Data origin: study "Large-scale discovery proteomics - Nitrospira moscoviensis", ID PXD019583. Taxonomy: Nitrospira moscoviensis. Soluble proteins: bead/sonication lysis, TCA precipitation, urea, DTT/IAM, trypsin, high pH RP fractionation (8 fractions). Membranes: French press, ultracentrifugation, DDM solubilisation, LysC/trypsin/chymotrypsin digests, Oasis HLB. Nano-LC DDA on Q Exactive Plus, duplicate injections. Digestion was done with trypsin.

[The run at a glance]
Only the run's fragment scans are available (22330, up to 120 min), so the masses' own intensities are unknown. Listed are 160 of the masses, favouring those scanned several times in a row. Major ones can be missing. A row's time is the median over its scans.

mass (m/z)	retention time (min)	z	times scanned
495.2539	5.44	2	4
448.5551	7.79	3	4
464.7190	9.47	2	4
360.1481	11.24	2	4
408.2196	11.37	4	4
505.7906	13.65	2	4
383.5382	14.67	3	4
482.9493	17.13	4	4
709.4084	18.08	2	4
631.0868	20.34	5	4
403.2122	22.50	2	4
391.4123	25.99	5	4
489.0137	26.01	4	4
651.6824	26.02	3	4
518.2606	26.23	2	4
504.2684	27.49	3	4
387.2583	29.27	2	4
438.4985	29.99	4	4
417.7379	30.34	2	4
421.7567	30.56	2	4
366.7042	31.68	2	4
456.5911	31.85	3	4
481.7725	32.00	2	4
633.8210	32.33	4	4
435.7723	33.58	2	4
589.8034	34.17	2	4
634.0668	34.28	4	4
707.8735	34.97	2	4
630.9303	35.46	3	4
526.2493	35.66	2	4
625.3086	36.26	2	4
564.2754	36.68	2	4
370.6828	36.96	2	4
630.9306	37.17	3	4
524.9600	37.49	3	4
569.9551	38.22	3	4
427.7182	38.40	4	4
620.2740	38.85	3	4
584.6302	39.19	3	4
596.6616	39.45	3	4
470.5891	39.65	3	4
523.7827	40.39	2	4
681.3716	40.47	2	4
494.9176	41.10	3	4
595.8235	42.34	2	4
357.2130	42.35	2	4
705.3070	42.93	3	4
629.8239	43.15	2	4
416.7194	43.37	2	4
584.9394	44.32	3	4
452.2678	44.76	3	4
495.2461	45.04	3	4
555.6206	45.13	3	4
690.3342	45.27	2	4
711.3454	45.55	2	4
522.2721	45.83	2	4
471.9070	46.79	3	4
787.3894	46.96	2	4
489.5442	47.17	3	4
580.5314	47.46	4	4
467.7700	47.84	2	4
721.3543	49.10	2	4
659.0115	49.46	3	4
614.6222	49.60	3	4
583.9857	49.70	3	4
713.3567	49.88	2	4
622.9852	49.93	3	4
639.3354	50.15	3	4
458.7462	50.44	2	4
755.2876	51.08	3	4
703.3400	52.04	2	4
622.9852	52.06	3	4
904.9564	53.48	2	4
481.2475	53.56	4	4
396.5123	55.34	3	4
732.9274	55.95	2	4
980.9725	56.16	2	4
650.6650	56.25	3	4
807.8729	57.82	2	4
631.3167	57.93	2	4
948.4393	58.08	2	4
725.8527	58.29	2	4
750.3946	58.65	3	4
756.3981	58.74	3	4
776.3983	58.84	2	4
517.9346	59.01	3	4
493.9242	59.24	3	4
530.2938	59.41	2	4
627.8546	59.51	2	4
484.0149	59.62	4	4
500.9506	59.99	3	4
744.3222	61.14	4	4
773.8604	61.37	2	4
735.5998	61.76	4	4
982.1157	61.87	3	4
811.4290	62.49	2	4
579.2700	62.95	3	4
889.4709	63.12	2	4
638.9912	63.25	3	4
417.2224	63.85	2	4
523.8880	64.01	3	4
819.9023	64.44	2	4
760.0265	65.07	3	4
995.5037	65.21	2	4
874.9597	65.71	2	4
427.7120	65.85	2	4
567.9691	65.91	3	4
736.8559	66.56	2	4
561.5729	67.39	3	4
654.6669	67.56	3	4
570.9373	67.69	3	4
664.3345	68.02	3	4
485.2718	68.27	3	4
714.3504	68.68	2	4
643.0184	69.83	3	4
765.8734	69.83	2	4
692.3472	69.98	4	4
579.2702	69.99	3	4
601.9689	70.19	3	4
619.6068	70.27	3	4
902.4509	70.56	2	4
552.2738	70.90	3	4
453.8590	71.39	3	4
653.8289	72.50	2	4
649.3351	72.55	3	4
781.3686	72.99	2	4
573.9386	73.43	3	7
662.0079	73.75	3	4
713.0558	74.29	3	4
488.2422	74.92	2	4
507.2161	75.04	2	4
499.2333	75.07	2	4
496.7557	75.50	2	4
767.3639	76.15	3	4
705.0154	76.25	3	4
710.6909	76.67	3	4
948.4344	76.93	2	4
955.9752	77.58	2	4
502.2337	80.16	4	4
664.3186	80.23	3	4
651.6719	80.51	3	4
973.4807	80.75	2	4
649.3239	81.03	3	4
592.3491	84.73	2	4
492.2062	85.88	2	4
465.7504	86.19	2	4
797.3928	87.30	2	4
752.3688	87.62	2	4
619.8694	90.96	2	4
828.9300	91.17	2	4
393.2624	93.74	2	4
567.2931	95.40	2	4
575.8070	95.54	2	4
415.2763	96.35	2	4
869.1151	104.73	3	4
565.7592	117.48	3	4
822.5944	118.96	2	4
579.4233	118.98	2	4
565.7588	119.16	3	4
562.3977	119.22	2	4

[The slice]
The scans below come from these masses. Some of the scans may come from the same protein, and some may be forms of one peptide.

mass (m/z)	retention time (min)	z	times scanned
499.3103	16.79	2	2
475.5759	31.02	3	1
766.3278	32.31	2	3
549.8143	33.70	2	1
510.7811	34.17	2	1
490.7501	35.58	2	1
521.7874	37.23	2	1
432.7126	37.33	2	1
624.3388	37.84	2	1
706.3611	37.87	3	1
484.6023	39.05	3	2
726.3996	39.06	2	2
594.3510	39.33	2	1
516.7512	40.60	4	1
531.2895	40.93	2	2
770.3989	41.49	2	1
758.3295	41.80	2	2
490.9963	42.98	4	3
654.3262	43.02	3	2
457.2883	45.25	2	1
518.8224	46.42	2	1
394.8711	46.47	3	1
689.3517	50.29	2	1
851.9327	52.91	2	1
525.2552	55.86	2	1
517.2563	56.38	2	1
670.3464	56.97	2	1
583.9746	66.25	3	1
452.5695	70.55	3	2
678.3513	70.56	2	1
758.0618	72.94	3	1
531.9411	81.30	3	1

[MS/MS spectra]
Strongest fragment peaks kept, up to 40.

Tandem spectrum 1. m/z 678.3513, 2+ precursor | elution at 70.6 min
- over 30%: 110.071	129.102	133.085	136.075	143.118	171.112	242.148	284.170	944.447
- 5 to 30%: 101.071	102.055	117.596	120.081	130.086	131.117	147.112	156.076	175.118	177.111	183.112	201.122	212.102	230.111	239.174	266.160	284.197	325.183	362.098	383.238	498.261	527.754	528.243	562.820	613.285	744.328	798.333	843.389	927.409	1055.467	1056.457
Explained peaks: 147.11 = y1 +K; 284.17 = y2 +H; 383.24 = y3 +V; 498.26 = y4 +D; 613.29 = y5 +D; 744.33 = y6 +M; 843.39 = y7 +V; 944.45 = y8 +T; 171.11 = b2 +GL; 284.20 = b3 +L; 129.10 = y1-H2O; 130.09 = y1-NH3; 266.16 = y2-H2O; 927.41 = y8-NH3; 1055.47 = y9-NH3; 527.75 = y9-H2O++; 528.24 = y9-NH3++; 143.12 = a2; 183.11 = internal-TV-H2O; 201.12 = internal-TV; 212.10 = internal-QT-H2O; 230.11 = internal-QT; 242.15 = internal-LQ; 362.10 = internal-MDD; 101.07 = imm(Q); 110.07 = imm(H)
Interpretation: GLLQTVMDDVHK (0.99)
Protein: Putative Peptidase S49, signal peptide peptidase SppA (NITMOv2_0360, A0A0K2G741)

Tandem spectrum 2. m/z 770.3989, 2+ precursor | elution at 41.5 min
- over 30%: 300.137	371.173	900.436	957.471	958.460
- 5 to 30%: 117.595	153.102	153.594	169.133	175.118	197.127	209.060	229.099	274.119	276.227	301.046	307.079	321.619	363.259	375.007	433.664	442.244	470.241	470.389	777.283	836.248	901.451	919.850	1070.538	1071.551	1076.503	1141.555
Explained peaks: 175.12 = y1 +R; 900.44 = y8; 957.47 = y9 +G; 1070.54 = y10 +I; 197.13 = b2 +VP; 470.24 = b5 +MAA; 169.13 = a2; 442.24 = a5; 274.12 = internal-MAA; 300.14 = internal-PMA; 371.17 = internal-PMAA; 1071.55 = y10 iso1
Interpretation: VPMAAIGPQTEQAAR (0.90)
Protein: uroporphyrinogen-III C-methyltransferase (cobA, A0A0K2GAM7)

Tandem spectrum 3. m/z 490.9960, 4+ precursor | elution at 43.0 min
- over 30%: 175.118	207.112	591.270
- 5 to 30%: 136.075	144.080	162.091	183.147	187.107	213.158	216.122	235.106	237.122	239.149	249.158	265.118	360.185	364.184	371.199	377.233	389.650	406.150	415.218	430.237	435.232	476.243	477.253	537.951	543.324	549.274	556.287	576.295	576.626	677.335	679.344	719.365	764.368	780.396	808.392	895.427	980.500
Explained peaks: 175.12 = y1 +R; 476.24 = y4 +TAE; 591.27 = y5 +D; 719.37 = y6 +K; 360.19 = y6++; 537.95 = y15+++; 576.30 = y16+++ +D; 235.11 = b2 +SF; 677.34 = b13-NH3++; 207.11 = a2; 371.20 = internal-DVR; 576.63 = y16+++ iso1
Interpretation: SFDVRPPGGESLKDTAER (0.90)
Protein: 2,3-bisphosphoglycerate-dependent phosphoglycerate mutase (gpmA, A0A0K2G771)

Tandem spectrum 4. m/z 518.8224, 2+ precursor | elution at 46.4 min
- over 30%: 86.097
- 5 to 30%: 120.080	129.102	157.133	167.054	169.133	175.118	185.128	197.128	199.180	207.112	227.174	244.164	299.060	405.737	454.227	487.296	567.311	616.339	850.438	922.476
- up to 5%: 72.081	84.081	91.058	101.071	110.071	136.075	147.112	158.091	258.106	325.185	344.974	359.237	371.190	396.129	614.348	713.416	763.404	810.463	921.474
Explained peaks: 147.11 = y1 +K; 244.16 = y2 +P; 614.35 = y5 +QEI; 713.42 = y6 +V; 810.46 = y7 +P; 405.74 = y7++; 227.17 = b2 +IL; 129.10 = y1-H2O; 199.18 = a2; 169.13 = internal-PV-CO; 197.13 = internal-PV; 258.11 = internal-QE; 325.19 = internal-PVQ; 371.19 = internal-QEI; 454.23 = internal-PVQE; 567.31 = internal-PVQEI; 72.08 = imm(V); 84.08 = imm(K-NH3); 86.10 = imm(L/I); 101.07 = imm(Q)
Interpretation: ILPVQEIPK (0.99)
Protein: Phosphoglycerate kinase (pgk, A0A0K2G913)
Further peaks fit a co-eluting peptide: LASFEQALR [z=2] - 175.12 = y1; 185.13 = b2; 359.24 = y3; 487.30 = y4; 616.34 = y5; 763.40 = y6; 850.44 = y7; 921.47 = y8

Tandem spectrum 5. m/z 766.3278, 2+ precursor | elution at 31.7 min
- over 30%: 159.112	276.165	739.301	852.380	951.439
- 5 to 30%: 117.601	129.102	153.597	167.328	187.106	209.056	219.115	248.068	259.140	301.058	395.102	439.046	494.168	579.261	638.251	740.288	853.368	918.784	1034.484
Explained peaks: 276.17 = y2 +TR; 638.25 = y5 +C[Carbamidomethyl]SD; 739.30 = y6 +T; 852.38 = y7 +I; 951.44 = y8 +V; 187.11 = b2 +SV; 259.14 = y2-NH3; 1034.48 = y9-CH4SO; 159.11 = a2; 248.07 = internal-SC[Carbamidomethyl]; 395.10 = internal-SC[Carbamidomethyl]M[Oxidation]; 494.17 = internal-VSC[Carbamidomethyl]M[Oxidation]
Interpretation: SVSC[Carbamidomethyl]M[Oxidation]VITC[Carbamidomethyl]SDTR (0.99)
Protein: Molybdenum cofactor biosynthesis protein B (moaB, A0A0K2GB33)

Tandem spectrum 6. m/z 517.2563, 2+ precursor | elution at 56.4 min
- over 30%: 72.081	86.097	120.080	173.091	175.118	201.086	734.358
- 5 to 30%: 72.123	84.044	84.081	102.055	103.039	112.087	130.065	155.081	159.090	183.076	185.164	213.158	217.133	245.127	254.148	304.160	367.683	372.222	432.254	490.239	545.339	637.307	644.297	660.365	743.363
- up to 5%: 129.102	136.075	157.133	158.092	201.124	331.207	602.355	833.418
Explained peaks: 175.12 = y1 +R; 304.16 = y2 +E; 490.24 = y3 +W; 637.31 = y4 +F; 734.36 = y5 +P; 367.68 = y5++; 833.42 = y6 +V; 201.09 = b2 +EA; 158.09 = y1-NH3; 183.08 = b2-H2O; 102.06 = a1; 173.09 = a2; 217.13 = internal-PF-CO; 245.13 = internal-PF; 72.08 = imm(V); 84.04 = imm(E-H2O); 112.09 = imm(R-NH3); 120.08 = imm(F); 159.09 = imm(W)
Interpretation: EAVPFWER (0.99)
Protein: Putative Peptidase M48, Ste24p (NITMOv2_3322, A0A0K2GFH7)

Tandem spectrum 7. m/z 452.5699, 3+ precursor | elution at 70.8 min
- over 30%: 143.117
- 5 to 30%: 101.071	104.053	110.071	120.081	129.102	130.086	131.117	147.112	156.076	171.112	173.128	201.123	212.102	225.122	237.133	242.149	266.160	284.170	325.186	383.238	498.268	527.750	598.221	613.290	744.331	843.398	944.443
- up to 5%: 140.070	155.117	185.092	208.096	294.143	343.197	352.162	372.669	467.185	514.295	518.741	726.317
Same neutral mass as scan 1, at another charge and at about the same time. Shared peaks include that scan's y1, y2, y3, y4, y5, y6, y7 and y8.
Explained peaks: 147.11 = y1 +K; 284.17 = y2 +H; 383.24 = y3 +V; 498.27 = y4 +D; 613.29 = y5 +D; 744.33 = y6 +M; 372.67 = y6++; 843.40 = y7 +V; 944.44 = y8 +T; 171.11 = b2 +GL; 129.10 = y1-H2O; 130.09 = y1-NH3; 266.16 = y2-H2O; 726.32 = y6-H2O; 527.75 = y9-H2O++; 143.12 = a2; 173.13 = internal-TV-CO; 201.12 = internal-TV; 237.13 = internal-VH; 242.15 = internal-LQ; 325.19 = internal-LQT-H2O; 343.20 = internal-LQT; 352.16 = internal-DVH; 467.19 = internal-DDVH; 101.07 = imm(Q); 104.05 = imm(M); 110.07 = imm(H)
Interpretation: GLLQTVMDDVHK (0.99)
Protein: Putative Peptidase S49, signal peptide peptidase SppA (NITMOv2_0360, A0A0K2G741)

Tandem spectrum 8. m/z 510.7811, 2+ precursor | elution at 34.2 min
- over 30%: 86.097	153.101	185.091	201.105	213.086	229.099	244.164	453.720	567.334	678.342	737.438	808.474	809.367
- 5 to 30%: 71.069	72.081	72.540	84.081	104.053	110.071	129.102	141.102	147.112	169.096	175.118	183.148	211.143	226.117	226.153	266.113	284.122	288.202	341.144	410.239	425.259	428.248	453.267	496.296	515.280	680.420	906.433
Explained peaks: 175.12 = y1 +R; 288.20 = y2 +L; 425.26 = y3 +H; 496.30 = y4 +A; 567.33 = y5 +A; 680.42 = y6 +L; 737.44 = y7 +G; 808.47 = y8 +A; 453.27 = y9++ +P; 213.09 = b2 +DP; 284.12 = b3 +A; 341.14 = b4 +G; 266.11 = b3-H2O; 185.09 = a2; 141.10 = internal-PA-CO; 169.10 = internal-PA; 226.12 = internal-PAG; 410.24 = internal-PAGLA; 86.10 = imm(L/I); 110.07 = imm(H)
Interpretation: DPAGLAAHLR (0.99)
Protein: Putative Proteasome, alpha subunit (NITMOv2_0804, A0A0K2G8P9)
Further peaks fit a co-eluting peptide: IPMYSPSPK [z=2] - 147.11 = y1; 211.14 = b2; 244.16 = y2; 428.25 = y4; 515.28 = y5; 678.34 = y6; 906.43 = y8

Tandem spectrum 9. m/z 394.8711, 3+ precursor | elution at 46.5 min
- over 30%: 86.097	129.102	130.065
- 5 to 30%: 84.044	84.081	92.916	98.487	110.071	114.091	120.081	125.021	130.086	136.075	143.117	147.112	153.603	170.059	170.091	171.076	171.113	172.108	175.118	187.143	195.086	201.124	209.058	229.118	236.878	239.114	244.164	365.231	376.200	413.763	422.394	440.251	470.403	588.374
Explained peaks: no ion series assigned
Interpretation: unidentified

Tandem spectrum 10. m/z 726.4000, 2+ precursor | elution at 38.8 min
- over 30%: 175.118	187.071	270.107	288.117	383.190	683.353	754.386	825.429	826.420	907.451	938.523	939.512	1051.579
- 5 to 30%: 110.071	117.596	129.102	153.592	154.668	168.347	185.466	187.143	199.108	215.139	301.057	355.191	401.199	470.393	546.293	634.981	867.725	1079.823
Explained peaks: 175.12 = y1 +R; 546.29 = y5; 683.35 = y6 +H; 754.39 = y7 +A; 825.43 = y8 +A; 938.52 = y9 +I; 1051.58 = y10 +L; 187.07 = b2 +GE; 288.12 = b3 +T; 401.20 = b4 +I; 270.11 = b3-H2O; 383.19 = b4-H2O; 187.14 = internal-TI-CO; 215.14 = internal-TI; 110.07 = imm(H)
Interpretation: GETILIAAHGNSLR (0.99)
Protein: 2,3-bisphosphoglycerate-dependent phosphoglycerate mutase (gpmA, A0A0K2G771)

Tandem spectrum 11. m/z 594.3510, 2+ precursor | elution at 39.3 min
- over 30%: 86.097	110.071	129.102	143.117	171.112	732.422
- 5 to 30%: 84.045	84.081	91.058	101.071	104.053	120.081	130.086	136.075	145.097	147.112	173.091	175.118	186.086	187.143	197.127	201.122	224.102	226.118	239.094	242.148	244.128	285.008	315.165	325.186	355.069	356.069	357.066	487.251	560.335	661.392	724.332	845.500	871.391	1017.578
Explained peaks: 147.11 = y1 +K; 560.34 = y5; 661.39 = y6 +T; 732.42 = y7 +A; 845.50 = y8 +I; 1017.58 = y10 +AT; 171.11 = b2 +VA; 242.15 = b3 +A; 129.10 = y1-H2O; 130.09 = y1-NH3; 325.19 = b4-H2O; 143.12 = a2; 145.10 = internal-AT-CO; 173.09 = internal-AT; 226.12 = internal-AAT-H2O; 244.13 = internal-AAT; 315.17 = internal-SNL; 84.08 = imm(K-NH3); 86.10 = imm(L/I)
Interpretation: VAATIATSNLVK (0.99)
Protein: Arginine biosynthesis bifunctional protein ArgJ (argJ, A0A0K2GBD1)

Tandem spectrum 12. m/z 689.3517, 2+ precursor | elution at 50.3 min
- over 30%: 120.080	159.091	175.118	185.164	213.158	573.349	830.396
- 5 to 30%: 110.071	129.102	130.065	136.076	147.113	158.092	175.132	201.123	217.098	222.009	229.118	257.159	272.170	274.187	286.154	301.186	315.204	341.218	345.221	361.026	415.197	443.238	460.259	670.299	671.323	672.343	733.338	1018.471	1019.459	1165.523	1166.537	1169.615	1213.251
Explained peaks: 175.12 = y1 +R; 274.19 = y2 +V; 345.22 = y3 +A; 733.34 = y7; 830.40 = y8 +P; 1018.47 = y10 +ST; 1165.52 = y11 +F; 213.16 = b2 +VL; 158.09 = y1-NH3; 257.16 = y2-NH3; 185.16 = a2; 120.08 = imm(F)
Interpretation: VLFSTPGSEN[Deamidated]AVR (0.95)
Protein: Molybdenum cofactor biosynthesis protein B (moaB, A0A0K2GB33)

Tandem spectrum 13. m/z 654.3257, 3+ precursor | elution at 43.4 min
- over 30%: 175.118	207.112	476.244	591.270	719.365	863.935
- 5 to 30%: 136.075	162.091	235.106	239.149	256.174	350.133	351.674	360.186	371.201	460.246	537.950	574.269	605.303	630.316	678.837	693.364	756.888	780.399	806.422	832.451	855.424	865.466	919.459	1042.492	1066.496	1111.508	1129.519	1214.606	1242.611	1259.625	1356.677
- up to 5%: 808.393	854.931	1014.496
Same neutral mass as scan 3, in a different charge state and at about the same time. Shared peaks include scan 3's b2, y1, y4, y5, y6, y6++ and y15+++.
Explained peaks: 175.12 = y1 +R; 476.24 = y4 +TAE; 591.27 = y5 +D; 719.37 = y6 +K; 360.19 = y6++; 832.45 = y7 +L; 460.25 = y8++ +S; 1259.63 = y12; 630.32 = y12++; 1356.68 = y13 +P; 678.84 = y13++; 756.89 = y14++ +R; 806.42 = y15++ +V; 537.95 = y15+++; 863.94 = y16++ +D; 235.11 = b2 +SF; 350.13 = b3 +D; 605.30 = b5 +VR; 1042.49 = b10; 1129.52 = b11 +S; 1242.61 = b12 +L; 351.67 = y6-NH3++; 854.93 = y16-H2O++; 855.42 = y16-NH3++; 1111.51 = b11-H2O; 207.11 = a2; 1014.50 = a10; 1214.61 = a12; 256.17 = internal-VR; 371.20 = internal-DVR
Interpretation: SFDVRPPGGESLKDTAER (0.99)
Protein: 2,3-bisphosphoglycerate-dependent phosphoglycerate mutase (gpmA, A0A0K2G771)

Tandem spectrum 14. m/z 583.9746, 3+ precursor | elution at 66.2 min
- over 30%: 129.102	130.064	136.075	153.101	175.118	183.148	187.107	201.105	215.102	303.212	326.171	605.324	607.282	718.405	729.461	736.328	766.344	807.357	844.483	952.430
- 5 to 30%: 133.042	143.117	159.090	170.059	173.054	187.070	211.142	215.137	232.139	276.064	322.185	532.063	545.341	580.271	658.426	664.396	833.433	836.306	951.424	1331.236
Explained peaks: 175.12 = y1 +R; 303.21 = y2 +K; 545.34 = y4 +LE; 658.43 = y5 +L; 729.46 = y6 +A; 844.48 = y7 +D; 607.28 = b5; 736.33 = b6 +E; 807.36 = b7 +A
Interpretation: RDSTFEAVDALLEKR (0.99)
Protein: Molybdenum cofactor biosynthesis protein B (moaB, A0A0K2GB33)

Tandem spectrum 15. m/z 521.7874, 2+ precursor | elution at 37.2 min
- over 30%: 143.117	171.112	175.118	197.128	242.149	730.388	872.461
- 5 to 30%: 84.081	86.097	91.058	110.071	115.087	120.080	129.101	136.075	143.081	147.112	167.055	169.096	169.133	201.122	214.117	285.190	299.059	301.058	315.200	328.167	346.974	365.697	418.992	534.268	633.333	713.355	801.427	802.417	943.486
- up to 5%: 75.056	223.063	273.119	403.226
Explained peaks: 175.12 = y1 +R; 403.23 = y3 +LD; 534.27 = y4 +M; 633.33 = y5 +V; 730.39 = y6 +P; 365.70 = y6++; 801.43 = y7 +A; 872.46 = y8 +A; 171.11 = b2 +VA; 242.15 = b3 +A; 273.12 = y2-NH3; 713.36 = y6-NH3; 143.12 = a2; 115.09 = internal-AA-CO; 143.08 = internal-AA; 169.10 = internal-AP; 169.13 = internal-PV-CO; 197.13 = internal-PV; 214.12 = internal-AAA; 328.17 = internal-PVM; 86.10 = imm(L/I)
Interpretation: VAAAPVMLDR (0.99)
Protein: Arginine biosynthesis bifunctional protein ArgJ (argJ, A0A0K2GBD1)

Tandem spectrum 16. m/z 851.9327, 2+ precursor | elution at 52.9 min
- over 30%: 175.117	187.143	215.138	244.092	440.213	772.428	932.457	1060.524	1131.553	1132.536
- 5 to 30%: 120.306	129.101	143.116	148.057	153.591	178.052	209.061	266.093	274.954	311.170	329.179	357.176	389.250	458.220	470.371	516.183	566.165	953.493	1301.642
Explained peaks: 175.12 = y1 +R; 389.25 = y3 +LT; 772.43 = y7; 932.46 = y8 +C[Carbamidomethyl]; 1060.52 = y9 +Q; 1131.55 = y10 +A; 1301.64 = y12 +GI; 215.14 = b2 +TI; 458.22 = b5 +ADG; 440.21 = b5-H2O; 187.14 = a2; 244.09 = internal-ADG; 357.18 = internal-IADG
Interpretation: TIADGIAQC[Carbamidomethyl]PNTALTR at M+1 (0.99)
Protein: Transcriptional regulator, NifA subfamily, Fis Family (NITMOv2_4144, A0A0K2GHW8)

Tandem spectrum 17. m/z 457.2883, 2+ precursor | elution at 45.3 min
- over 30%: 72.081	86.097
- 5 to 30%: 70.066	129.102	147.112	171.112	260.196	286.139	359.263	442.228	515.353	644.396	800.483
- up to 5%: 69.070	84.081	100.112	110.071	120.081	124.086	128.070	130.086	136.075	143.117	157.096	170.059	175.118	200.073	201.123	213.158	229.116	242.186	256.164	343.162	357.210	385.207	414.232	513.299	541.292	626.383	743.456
Explained peaks: 147.11 = y1 +K; 260.20 = y2 +I; 359.26 = y3 +V; 515.35 = y5 +GV; 644.40 = y6 +E; 743.46 = y7 +V; 800.48 = y8 +G; 171.11 = b2 +IG; 129.10 = y1-H2O; 130.09 = y1-NH3; 626.38 = y6-H2O; 143.12 = a2; 242.19 = a3; 157.10 = internal-GV; 201.12 = internal-VE-CO; 213.16 = internal-VI; 229.12 = internal-VE; 256.16 = internal-GVV; 286.14 = internal-GVE; 343.16 = internal-GVEG; 385.21 = internal-VEGV; 72.08 = imm(V); 84.08 = imm(K-NH3); 86.10 = imm(L/I)
Interpretation: IGVEGVVIK (0.99)
Protein: Putative Peptidase S49, signal peptide peptidase SppA (NITMOv2_0360, A0A0K2G741)

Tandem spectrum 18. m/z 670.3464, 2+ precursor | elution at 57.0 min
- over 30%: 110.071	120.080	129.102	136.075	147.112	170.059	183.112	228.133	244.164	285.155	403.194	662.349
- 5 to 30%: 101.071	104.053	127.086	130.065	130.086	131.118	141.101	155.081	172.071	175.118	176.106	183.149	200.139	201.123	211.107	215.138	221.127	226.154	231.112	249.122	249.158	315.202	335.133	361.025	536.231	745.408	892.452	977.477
Explained peaks: 147.11 = y1 +K; 244.16 = y2 +P; 745.41 = y7; 228.13 = b2 +IN; 285.16 = b3 +G; 129.10 = y1-H2O; 130.09 = y1-NH3; 226.15 = y2-H2O; 211.11 = b2-NH3; 200.14 = a2; 335.13 = internal-NGY; 120.08 = imm(F); 136.08 = imm(Y)
Interpretation: INGYFATTDIPK (0.90)
Protein: Group 1 truncated hemoglobin (NITMOv2_1993, A0A0K2GBU2)

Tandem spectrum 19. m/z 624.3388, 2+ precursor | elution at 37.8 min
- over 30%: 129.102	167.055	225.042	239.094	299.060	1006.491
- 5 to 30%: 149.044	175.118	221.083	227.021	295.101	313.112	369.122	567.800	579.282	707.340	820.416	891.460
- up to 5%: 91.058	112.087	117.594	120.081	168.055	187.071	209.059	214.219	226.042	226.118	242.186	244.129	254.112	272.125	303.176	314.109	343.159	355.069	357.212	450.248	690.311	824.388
Explained peaks: 175.12 = y1 +R; 303.18 = y2 +Q; 450.25 = y3 +F; 579.28 = y4 +E; 707.34 = y5 +Q; 820.42 = y6 +L; 891.46 = y7 +A; 1006.49 = y8 +D; 567.80 = y9++ +K; 242.19 = b2 +LK; 357.21 = b3 +D; 690.31 = y5-NH3; 112.09 = imm(R-NH3); 120.08 = imm(F)
Interpretation: LKDALQEFQR (0.99)
Protein: Uncharacterized protein (NITMOv2_4135, A0A0K2GIS9)

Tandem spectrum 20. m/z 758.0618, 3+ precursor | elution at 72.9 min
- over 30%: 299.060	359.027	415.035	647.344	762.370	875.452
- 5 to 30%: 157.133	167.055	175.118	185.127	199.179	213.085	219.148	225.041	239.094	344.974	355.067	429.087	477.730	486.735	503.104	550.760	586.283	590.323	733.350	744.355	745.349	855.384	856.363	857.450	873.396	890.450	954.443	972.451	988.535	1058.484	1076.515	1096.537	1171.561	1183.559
Explained peaks: 175.12 = y1 +R; 590.32 = y6; 647.34 = y7 +G; 762.37 = y8 +N[Deamidated]; 875.45 = y9 +I; 988.54 = y10 +I; 185.13 = b2 +IA; 873.40 = b9; 972.45 = b10 +V; 1171.56 = b12 +QA; 744.36 = y8-H2O; 745.35 = y8-NH3; 857.45 = y9-H2O; 855.38 = b9-H2O; 856.36 = b9-NH3; 954.44 = b10-H2O; 157.13 = a2
Interpretation: IAEGTANDTVQAIIIN[Deamidated]GGTGISR (0.90)
Protein: Molybdenum cofactor biosynthesis protein B (moaB, A0A0K2GB33)

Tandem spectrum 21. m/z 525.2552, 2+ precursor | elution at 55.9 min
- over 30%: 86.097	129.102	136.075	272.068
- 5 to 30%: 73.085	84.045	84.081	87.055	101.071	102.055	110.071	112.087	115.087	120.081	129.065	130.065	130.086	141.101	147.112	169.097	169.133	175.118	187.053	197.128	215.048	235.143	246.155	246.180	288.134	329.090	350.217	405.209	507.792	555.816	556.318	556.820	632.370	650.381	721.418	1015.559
Explained peaks: 147.11 = y1 +K; 246.18 = y2 +V; 650.38 = y6; 721.42 = y7 +A; 215.05 = b2 +C[Pyro-carbamidomethyl]A; 272.07 = b3 +G; 329.09 = b4 +G; 129.10 = y1-H2O; 130.09 = y1-NH3; 632.37 = y6-H2O; 187.05 = a2; 405.21 = internal-GTFV; 84.08 = imm(K-NH3); 120.08 = imm(F)
Interpretation: C[Pyro-carbamidomethyl]AGGAGTFVVK (0.75)
Protein: D-lactate dehydrogenase (cytochrome) (NITMOv2_1866, A0A0K2GBE0), if the peptide is right

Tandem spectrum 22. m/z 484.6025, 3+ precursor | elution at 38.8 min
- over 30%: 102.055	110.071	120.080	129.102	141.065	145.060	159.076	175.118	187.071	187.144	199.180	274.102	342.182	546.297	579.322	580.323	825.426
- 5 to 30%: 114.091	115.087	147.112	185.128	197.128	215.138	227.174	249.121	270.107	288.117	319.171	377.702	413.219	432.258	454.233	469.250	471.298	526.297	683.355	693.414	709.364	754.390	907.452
Same neutral mass as scan 10, in a different charge state and at about the same time. The peaks in common include scan 10's b2, b3, y1, y5, y6, y7 and y8.
Explained peaks: 175.12 = y1 +R; 546.30 = y5; 683.36 = y6 +H; 342.18 = y6++; 754.39 = y7 +A; 377.70 = y7++; 825.43 = y8 +A; 413.22 = y8++; 526.30 = y10++ +LI; 187.07 = b2 +GE; 288.12 = b3 +T; 270.11 = b3-H2O; 159.08 = a2; 102.06 = imm(E); 110.07 = imm(H)
Interpretation: GETILIAAHGNSLR (0.99)
Protein: 2,3-bisphosphoglycerate-dependent phosphoglycerate mutase (gpmA, A0A0K2G771)

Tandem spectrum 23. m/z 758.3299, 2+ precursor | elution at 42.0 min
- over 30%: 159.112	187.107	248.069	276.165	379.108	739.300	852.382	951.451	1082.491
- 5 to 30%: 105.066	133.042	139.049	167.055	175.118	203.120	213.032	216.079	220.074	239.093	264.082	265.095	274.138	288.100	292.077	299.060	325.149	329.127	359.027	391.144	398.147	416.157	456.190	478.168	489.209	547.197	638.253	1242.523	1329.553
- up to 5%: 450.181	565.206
Relative to scan 5, this peptide measures about 16.00 Da lighter. The peaks in common include that scan's b2, y2, y5, y6, y7 and y8.
Explained peaks: 175.12 = y1 +R; 276.17 = y2 +T; 638.25 = y5 +C[Carbamidomethyl]SD; 739.30 = y6 +T; 852.38 = y7 +I; 951.45 = y8 +V; 1082.49 = y9 +M; 1242.52 = y10 +C[Carbamidomethyl]; 1329.55 = y11 +S; 187.11 = b2 +SV; 274.14 = b3 +S; 565.21 = b5 +C[Carbamidomethyl]M; 416.16 = b4-H2O; 547.20 = b5-H2O; 159.11 = a2; 220.07 = internal-SC[Carbamidomethyl]-CO; 248.07 = internal-SC[Carbamidomethyl]; 264.08 = internal-C[Carbamidomethyl]M-CO; 292.08 = internal-C[Carbamidomethyl]M; 379.11 = internal-SC[Carbamidomethyl]M; 391.14 = internal-C[Carbamidomethyl]MV; 133.04 = imm(C(cam))
Interpretation: SVSC[Carbamidomethyl]MVITC[Carbamidomethyl]SDTR (0.99)
Protein: Molybdenum cofactor biosynthesis protein B (moaB, A0A0K2GB33)

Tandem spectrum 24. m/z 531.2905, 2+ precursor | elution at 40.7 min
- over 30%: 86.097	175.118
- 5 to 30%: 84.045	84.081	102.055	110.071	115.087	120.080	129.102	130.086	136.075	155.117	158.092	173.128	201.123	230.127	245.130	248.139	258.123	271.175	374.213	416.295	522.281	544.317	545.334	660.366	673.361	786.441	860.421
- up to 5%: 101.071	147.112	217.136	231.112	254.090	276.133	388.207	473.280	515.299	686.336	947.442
Explained peaks: 175.12 = y1 +R; 374.21 = y4 +AAG; 473.28 = y5 +V; 544.32 = y6 +A; 673.36 = y7 +E; 786.44 = y8 +I; 276.13 = b2 +QF; 158.09 = y1-NH3; 258.12 = b2-H2O; 101.07 = a1; 248.14 = a2; 522.28 = p-H2O++; 84.05 = imm(E-H2O); 86.10 = imm(L/I); 102.06 = imm(E); 120.08 = imm(F)
Interpretation: QFIEAVAAGR (0.99)
Protein: Putative Peptidase S49, signal peptide peptidase SppA (NITMOv2_0360, A0A0K2G741)

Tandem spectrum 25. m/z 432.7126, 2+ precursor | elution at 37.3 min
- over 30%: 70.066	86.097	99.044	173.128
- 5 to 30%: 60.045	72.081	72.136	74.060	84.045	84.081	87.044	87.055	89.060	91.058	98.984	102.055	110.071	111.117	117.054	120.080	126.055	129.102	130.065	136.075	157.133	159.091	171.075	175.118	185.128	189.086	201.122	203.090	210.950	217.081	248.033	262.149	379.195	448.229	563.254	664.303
Explained peaks: 175.12 = y1 +R; 262.15 = y2 +S; 448.23 = y3 +W; 563.25 = y4 +D; 664.30 = y5 +T; 201.12 = b2 +SL; 60.05 = a1; 173.13 = a2; 189.09 = internal-TD-CO; 217.08 = internal-TD; 74.06 = imm(T); 86.10 = imm(L/I); 159.09 = imm(W)
Interpretation: SLTDWSR (0.99)
Protein: uroporphyrinogen-III C-methyltransferase (cobA, A0A0K2GAM7)

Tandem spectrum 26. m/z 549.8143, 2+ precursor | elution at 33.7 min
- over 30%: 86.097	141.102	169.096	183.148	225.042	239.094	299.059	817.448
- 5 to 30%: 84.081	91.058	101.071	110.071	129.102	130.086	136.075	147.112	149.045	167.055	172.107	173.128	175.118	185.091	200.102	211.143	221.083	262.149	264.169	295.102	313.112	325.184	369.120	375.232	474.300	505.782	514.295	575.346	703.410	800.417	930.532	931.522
Explained peaks: 175.12 = y1 +R; 262.15 = y2 +S; 375.23 = y3 +L; 474.30 = y4 +V; 575.35 = y5 +T; 703.41 = y6 +Q; 817.45 = y7 +N; 930.53 = y8 +L; 514.30 = y9++ +P; 169.10 = b2 +AP; 800.42 = y7-NH3; 505.78 = y9-NH3++; 264.17 = b3-H2O; 141.10 = a2; 325.18 = internal-PLN; 86.10 = imm(L/I); 101.07 = imm(Q)
Interpretation: APLNQTVLSR (0.99)
Protein: asparagine synthase (glutamine-hydrolyzing) (NITMOv2_3492, A0A0K2GGA1)

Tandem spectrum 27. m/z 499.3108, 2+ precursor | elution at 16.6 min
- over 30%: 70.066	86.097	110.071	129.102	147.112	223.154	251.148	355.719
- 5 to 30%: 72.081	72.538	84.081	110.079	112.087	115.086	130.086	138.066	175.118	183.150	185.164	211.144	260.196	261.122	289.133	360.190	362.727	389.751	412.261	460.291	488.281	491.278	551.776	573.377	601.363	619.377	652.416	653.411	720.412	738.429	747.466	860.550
Explained peaks: 147.11 = y1 +K; 260.20 = y2 +L; 619.38 = y5 +PYV; 747.47 = y6 +K; 860.55 = y7 +I; 251.15 = b2 +HI; 738.43 = b6; 129.10 = y1-H2O; 130.09 = y1-NH3; 720.41 = b6-H2O; 223.15 = a2; 261.12 = internal-PY; 360.19 = internal-PYV; 488.28 = internal-KPYV; 70.07 = imm(P); 72.08 = imm(V); 84.08 = imm(K-NH3); 86.10 = imm(L/I); 110.07 = imm(H)
Interpretation: HIKPYVLK (0.99)
Protein: 2,3-bisphosphoglycerate-dependent phosphoglycerate mutase (gpmA, A0A0K2G771)

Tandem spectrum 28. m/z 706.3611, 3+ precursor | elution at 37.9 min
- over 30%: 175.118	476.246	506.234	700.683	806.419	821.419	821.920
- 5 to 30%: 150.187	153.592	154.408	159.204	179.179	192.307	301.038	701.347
Compared with scan 13, the neutral mass is about 156.11 Da heavier. The peaks in common include scan 13's y1, y4 and y15++. Shifted by that mass: that scan's b3 to 506.23 (b4 here).
Explained peaks: 175.12 = y1 +R; 476.25 = y4 +TAE; 806.42 = y15++; 506.23 = b4; 821.42 = b15++; 700.68 = p-NH3+++; 821.92 = b15++ iso1
Interpretation: RSFDVRPPGGESLKDTAER (0.60)
Protein: 2,3-bisphosphoglycerate-dependent phosphoglycerate mutase (gpmA, A0A0K2G771), if the peptide is right

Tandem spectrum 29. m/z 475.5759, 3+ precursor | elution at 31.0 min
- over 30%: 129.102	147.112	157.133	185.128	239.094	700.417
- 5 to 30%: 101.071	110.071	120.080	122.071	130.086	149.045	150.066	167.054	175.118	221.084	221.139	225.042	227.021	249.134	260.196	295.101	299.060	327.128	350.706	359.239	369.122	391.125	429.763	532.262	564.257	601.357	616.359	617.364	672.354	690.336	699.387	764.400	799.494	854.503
Explained peaks: 147.11 = y1 +K; 672.35 = y6; 564.26 = y11++; 185.13 = b2 +IA; 129.10 = y1-H2O; 130.09 = y1-NH3; 532.26 = y11-CH4SO++; 157.13 = a2; 110.07 = imm(H)
Interpretation: IALGGM[Oxidation]GHPADLEK (0.90)
Protein: Putative Proteasome, alpha subunit (NITMOv2_0804, A0A0K2G8P9)

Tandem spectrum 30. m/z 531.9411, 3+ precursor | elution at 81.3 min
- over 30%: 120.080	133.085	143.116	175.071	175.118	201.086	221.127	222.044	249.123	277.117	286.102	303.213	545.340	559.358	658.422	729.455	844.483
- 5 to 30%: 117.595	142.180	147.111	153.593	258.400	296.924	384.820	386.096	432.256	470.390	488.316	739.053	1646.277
Compared with scan 14, this peptide measures about 156.10 Da lighter. Recurring here: that scan's y1, y2, y4, y5, y6 and y7.
Explained peaks: 175.12 = y1 +R; 303.21 = y2 +K; 432.26 = y3 +E; 545.34 = y4 +L; 658.42 = y5 +L; 729.46 = y6 +A; 844.48 = y7 +D; 286.10 = b3-H2O; 175.07 = a2; 201.09 = internal-EA; 221.13 = internal-TF-CO; 249.12 = internal-TF; 277.12 = internal-FE; 120.08 = imm(F)
Interpretation: DSTFEAVDALLEKR (0.99)
Protein: Molybdenum cofactor biosynthesis protein B (moaB, A0A0K2GB33)

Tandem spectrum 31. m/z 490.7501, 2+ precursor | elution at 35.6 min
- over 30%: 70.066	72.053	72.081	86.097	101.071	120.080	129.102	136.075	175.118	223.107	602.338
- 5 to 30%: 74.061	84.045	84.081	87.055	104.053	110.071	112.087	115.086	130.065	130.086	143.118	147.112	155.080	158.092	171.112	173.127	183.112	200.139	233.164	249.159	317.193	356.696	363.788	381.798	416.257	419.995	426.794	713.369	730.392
Explained peaks: 175.12 = y1 +R; 317.19 = y3 +AA; 416.26 = y4 +V; 602.34 = y5 +W; 730.39 = y6 +Q; 158.09 = y1-NH3; 713.37 = y6-NH3; 223.11 = a2; 72.08 = imm(V); 84.05 = imm(Q-NH3); 101.07 = imm(Q); 112.09 = imm(R-NH3); 136.08 = imm(Y)
Interpretation: SYQWVAAR (0.99)
Protein: Methylated-DNA--protein-cysteine methyltransferase (ogt, A0A0K2GK77)

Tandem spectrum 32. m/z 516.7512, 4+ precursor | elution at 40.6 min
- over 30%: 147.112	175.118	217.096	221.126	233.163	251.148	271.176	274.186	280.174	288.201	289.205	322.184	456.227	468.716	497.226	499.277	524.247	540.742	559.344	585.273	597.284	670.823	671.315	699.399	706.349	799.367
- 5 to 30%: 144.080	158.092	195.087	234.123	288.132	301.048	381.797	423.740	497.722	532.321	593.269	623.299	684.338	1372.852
Explained peaks: 175.12 = y1 +R; 456.23 = y4 +GSH; 585.27 = y5 +E; 684.34 = y6 +V; 799.37 = y7 +D; 468.72 = y8++ +H; 497.23 = y9++ +G; 540.74 = y10++ +S; 597.28 = y11++ +L; 670.82 = y12++ +F; 251.15 = b2 +LH; 322.18 = b3 +A; 524.25 = b5 +SD; 158.09 = y1-NH3; 706.35 = b7-H2O; 195.09 = internal-GH
Interpretation: LHASDVTFLSGHDVEGSHR (0.99)
Protein: uroporphyrinogen-III C-methyltransferase (cobA, A0A0K2GAM7)

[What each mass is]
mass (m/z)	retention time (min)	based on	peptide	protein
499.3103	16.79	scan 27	HIKPYVLK	gpmA
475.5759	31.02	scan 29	IALGGM[Oxidation]GHPADLEK	Putative Proteasome, alpha subunit (A0A0K2G8P9)
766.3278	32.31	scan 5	SVSC[Carbamidomethyl]M[Oxidation]VITC[Carbamidomethyl]SDTR	moaB
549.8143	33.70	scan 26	APLNQTVLSR	asparagine synthase (glutamine-hydrolyzing) (A0A0K2GGA1)
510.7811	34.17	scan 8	DPAGLAAHLR	Putative Proteasome, alpha subunit (A0A0K2G8P9)
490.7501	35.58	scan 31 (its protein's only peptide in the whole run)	SYQWVAAR	ogt (rests on one peptide)
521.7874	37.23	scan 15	VAAAPVMLDR	argJ
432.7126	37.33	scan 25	SLTDWSR	cobA
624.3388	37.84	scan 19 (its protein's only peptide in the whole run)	LKDALQEFQR	Uncharacterized protein (A0A0K2GIS9) (rests on one peptide)
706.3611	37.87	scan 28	RSFDVRPPGGESLKDTAER (uncertain)	gpmA, if the peptide is right
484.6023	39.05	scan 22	GETILIAAHGNSLR	gpmA
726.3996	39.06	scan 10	GETILIAAHGNSLR	gpmA
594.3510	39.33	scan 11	VAATIATSNLVK	argJ
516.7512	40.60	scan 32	LHASDVTFLSGHDVEGSHR	cobA
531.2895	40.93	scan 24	QFIEAVAAGR	Putative Peptidase S49, signal peptide peptidase SppA (A0A0K2G741)
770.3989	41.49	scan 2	VPMAAIGPQTEQAAR	cobA
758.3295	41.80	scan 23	SVSC[Carbamidomethyl]MVITC[Carbamidomethyl]SDTR	moaB
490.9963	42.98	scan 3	SFDVRPPGGESLKDTAER	gpmA
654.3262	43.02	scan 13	SFDVRPPGGESLKDTAER	gpmA
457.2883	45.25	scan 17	IGVEGVVIK	Putative Peptidase S49, signal peptide peptidase SppA (A0A0K2G741)
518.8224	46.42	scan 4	ILPVQEIPK	pgk
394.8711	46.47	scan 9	unassigned	-
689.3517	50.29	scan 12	VLFSTPGSEN[Deamidated]AVR	moaB
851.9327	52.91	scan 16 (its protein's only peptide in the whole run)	TIADGIAQC[Carbamidomethyl]PNTALTR at M+1	Transcriptional regulator, NifA subfamily, Fis Family (A0A0K2GHW8) (rests on one peptide)
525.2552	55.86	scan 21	C[Pyro-carbamidomethyl]AGGAGTFVVK (uncertain)	D-lactate dehydrogenase (cytochrome) (A0A0K2GBE0), if the peptide is right
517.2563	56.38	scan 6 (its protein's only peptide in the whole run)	EAVPFWER	Putative Peptidase M48, Ste24p (A0A0K2GFH7) (rests on one peptide)
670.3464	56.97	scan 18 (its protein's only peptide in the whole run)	INGYFATTDIPK	Group 1 truncated hemoglobin (A0A0K2GBU2) (rests on one peptide)
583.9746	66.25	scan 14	RDSTFEAVDALLEKR	moaB
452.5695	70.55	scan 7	GLLQTVMDDVHK	Putative Peptidase S49, signal peptide peptidase SppA (A0A0K2G741)
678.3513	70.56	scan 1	GLLQTVMDDVHK	Putative Peptidase S49, signal peptide peptidase SppA (A0A0K2G741)
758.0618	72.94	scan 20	IAEGTANDTVQAIIIN[Deamidated]GGTGISR	moaB
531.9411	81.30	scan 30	DSTFEAVDALLEKR	moaB

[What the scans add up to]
- Scans 1, 7, 17 and 24: 3 peptides of Putative Peptidase S49, signal peptide peptidase SppA (NITMOv2_0360, A0A0K2G741). These scans cover residues 161-169 and 189-210 of its 300 residues.
- Scans 2, 25 and 32: 3 peptides of uroporphyrinogen-III C-methyltransferase (cobA, A0A0K2GAM7). These scans cover residues 141-166 and 448-462 of its 491 residues.
- Scans 3, 10, 13, 22 and 27: 3 peptides of 2,3-bisphosphoglycerate-dependent phosphoglycerate mutase (gpmA, A0A0K2G771). These scans cover residues 114-131 and 139-160 of its 201 residues. Scan 28 may belong here too.
- Scans 5, 12, 14, 20, 23 and 30: 5 peptides of Molybdenum cofactor biosynthesis protein B (moaB, A0A0K2GB33). These scans cover residues 16-28, 67-104 and 138-150 of its 170 residues.
- Scans 8 and 29: 2 peptides of Putative Proteasome, alpha subunit (NITMOv2_0804, A0A0K2G8P9). These scans cover residues 57-70 and 218-227 of its 272 residues.
- Scans 11 and 15: 2 peptides of Arginine biosynthesis bifunctional protein ArgJ (argJ, A0A0K2GBD1). These scans cover residues 51-60 and 295-306 of its 401 residues.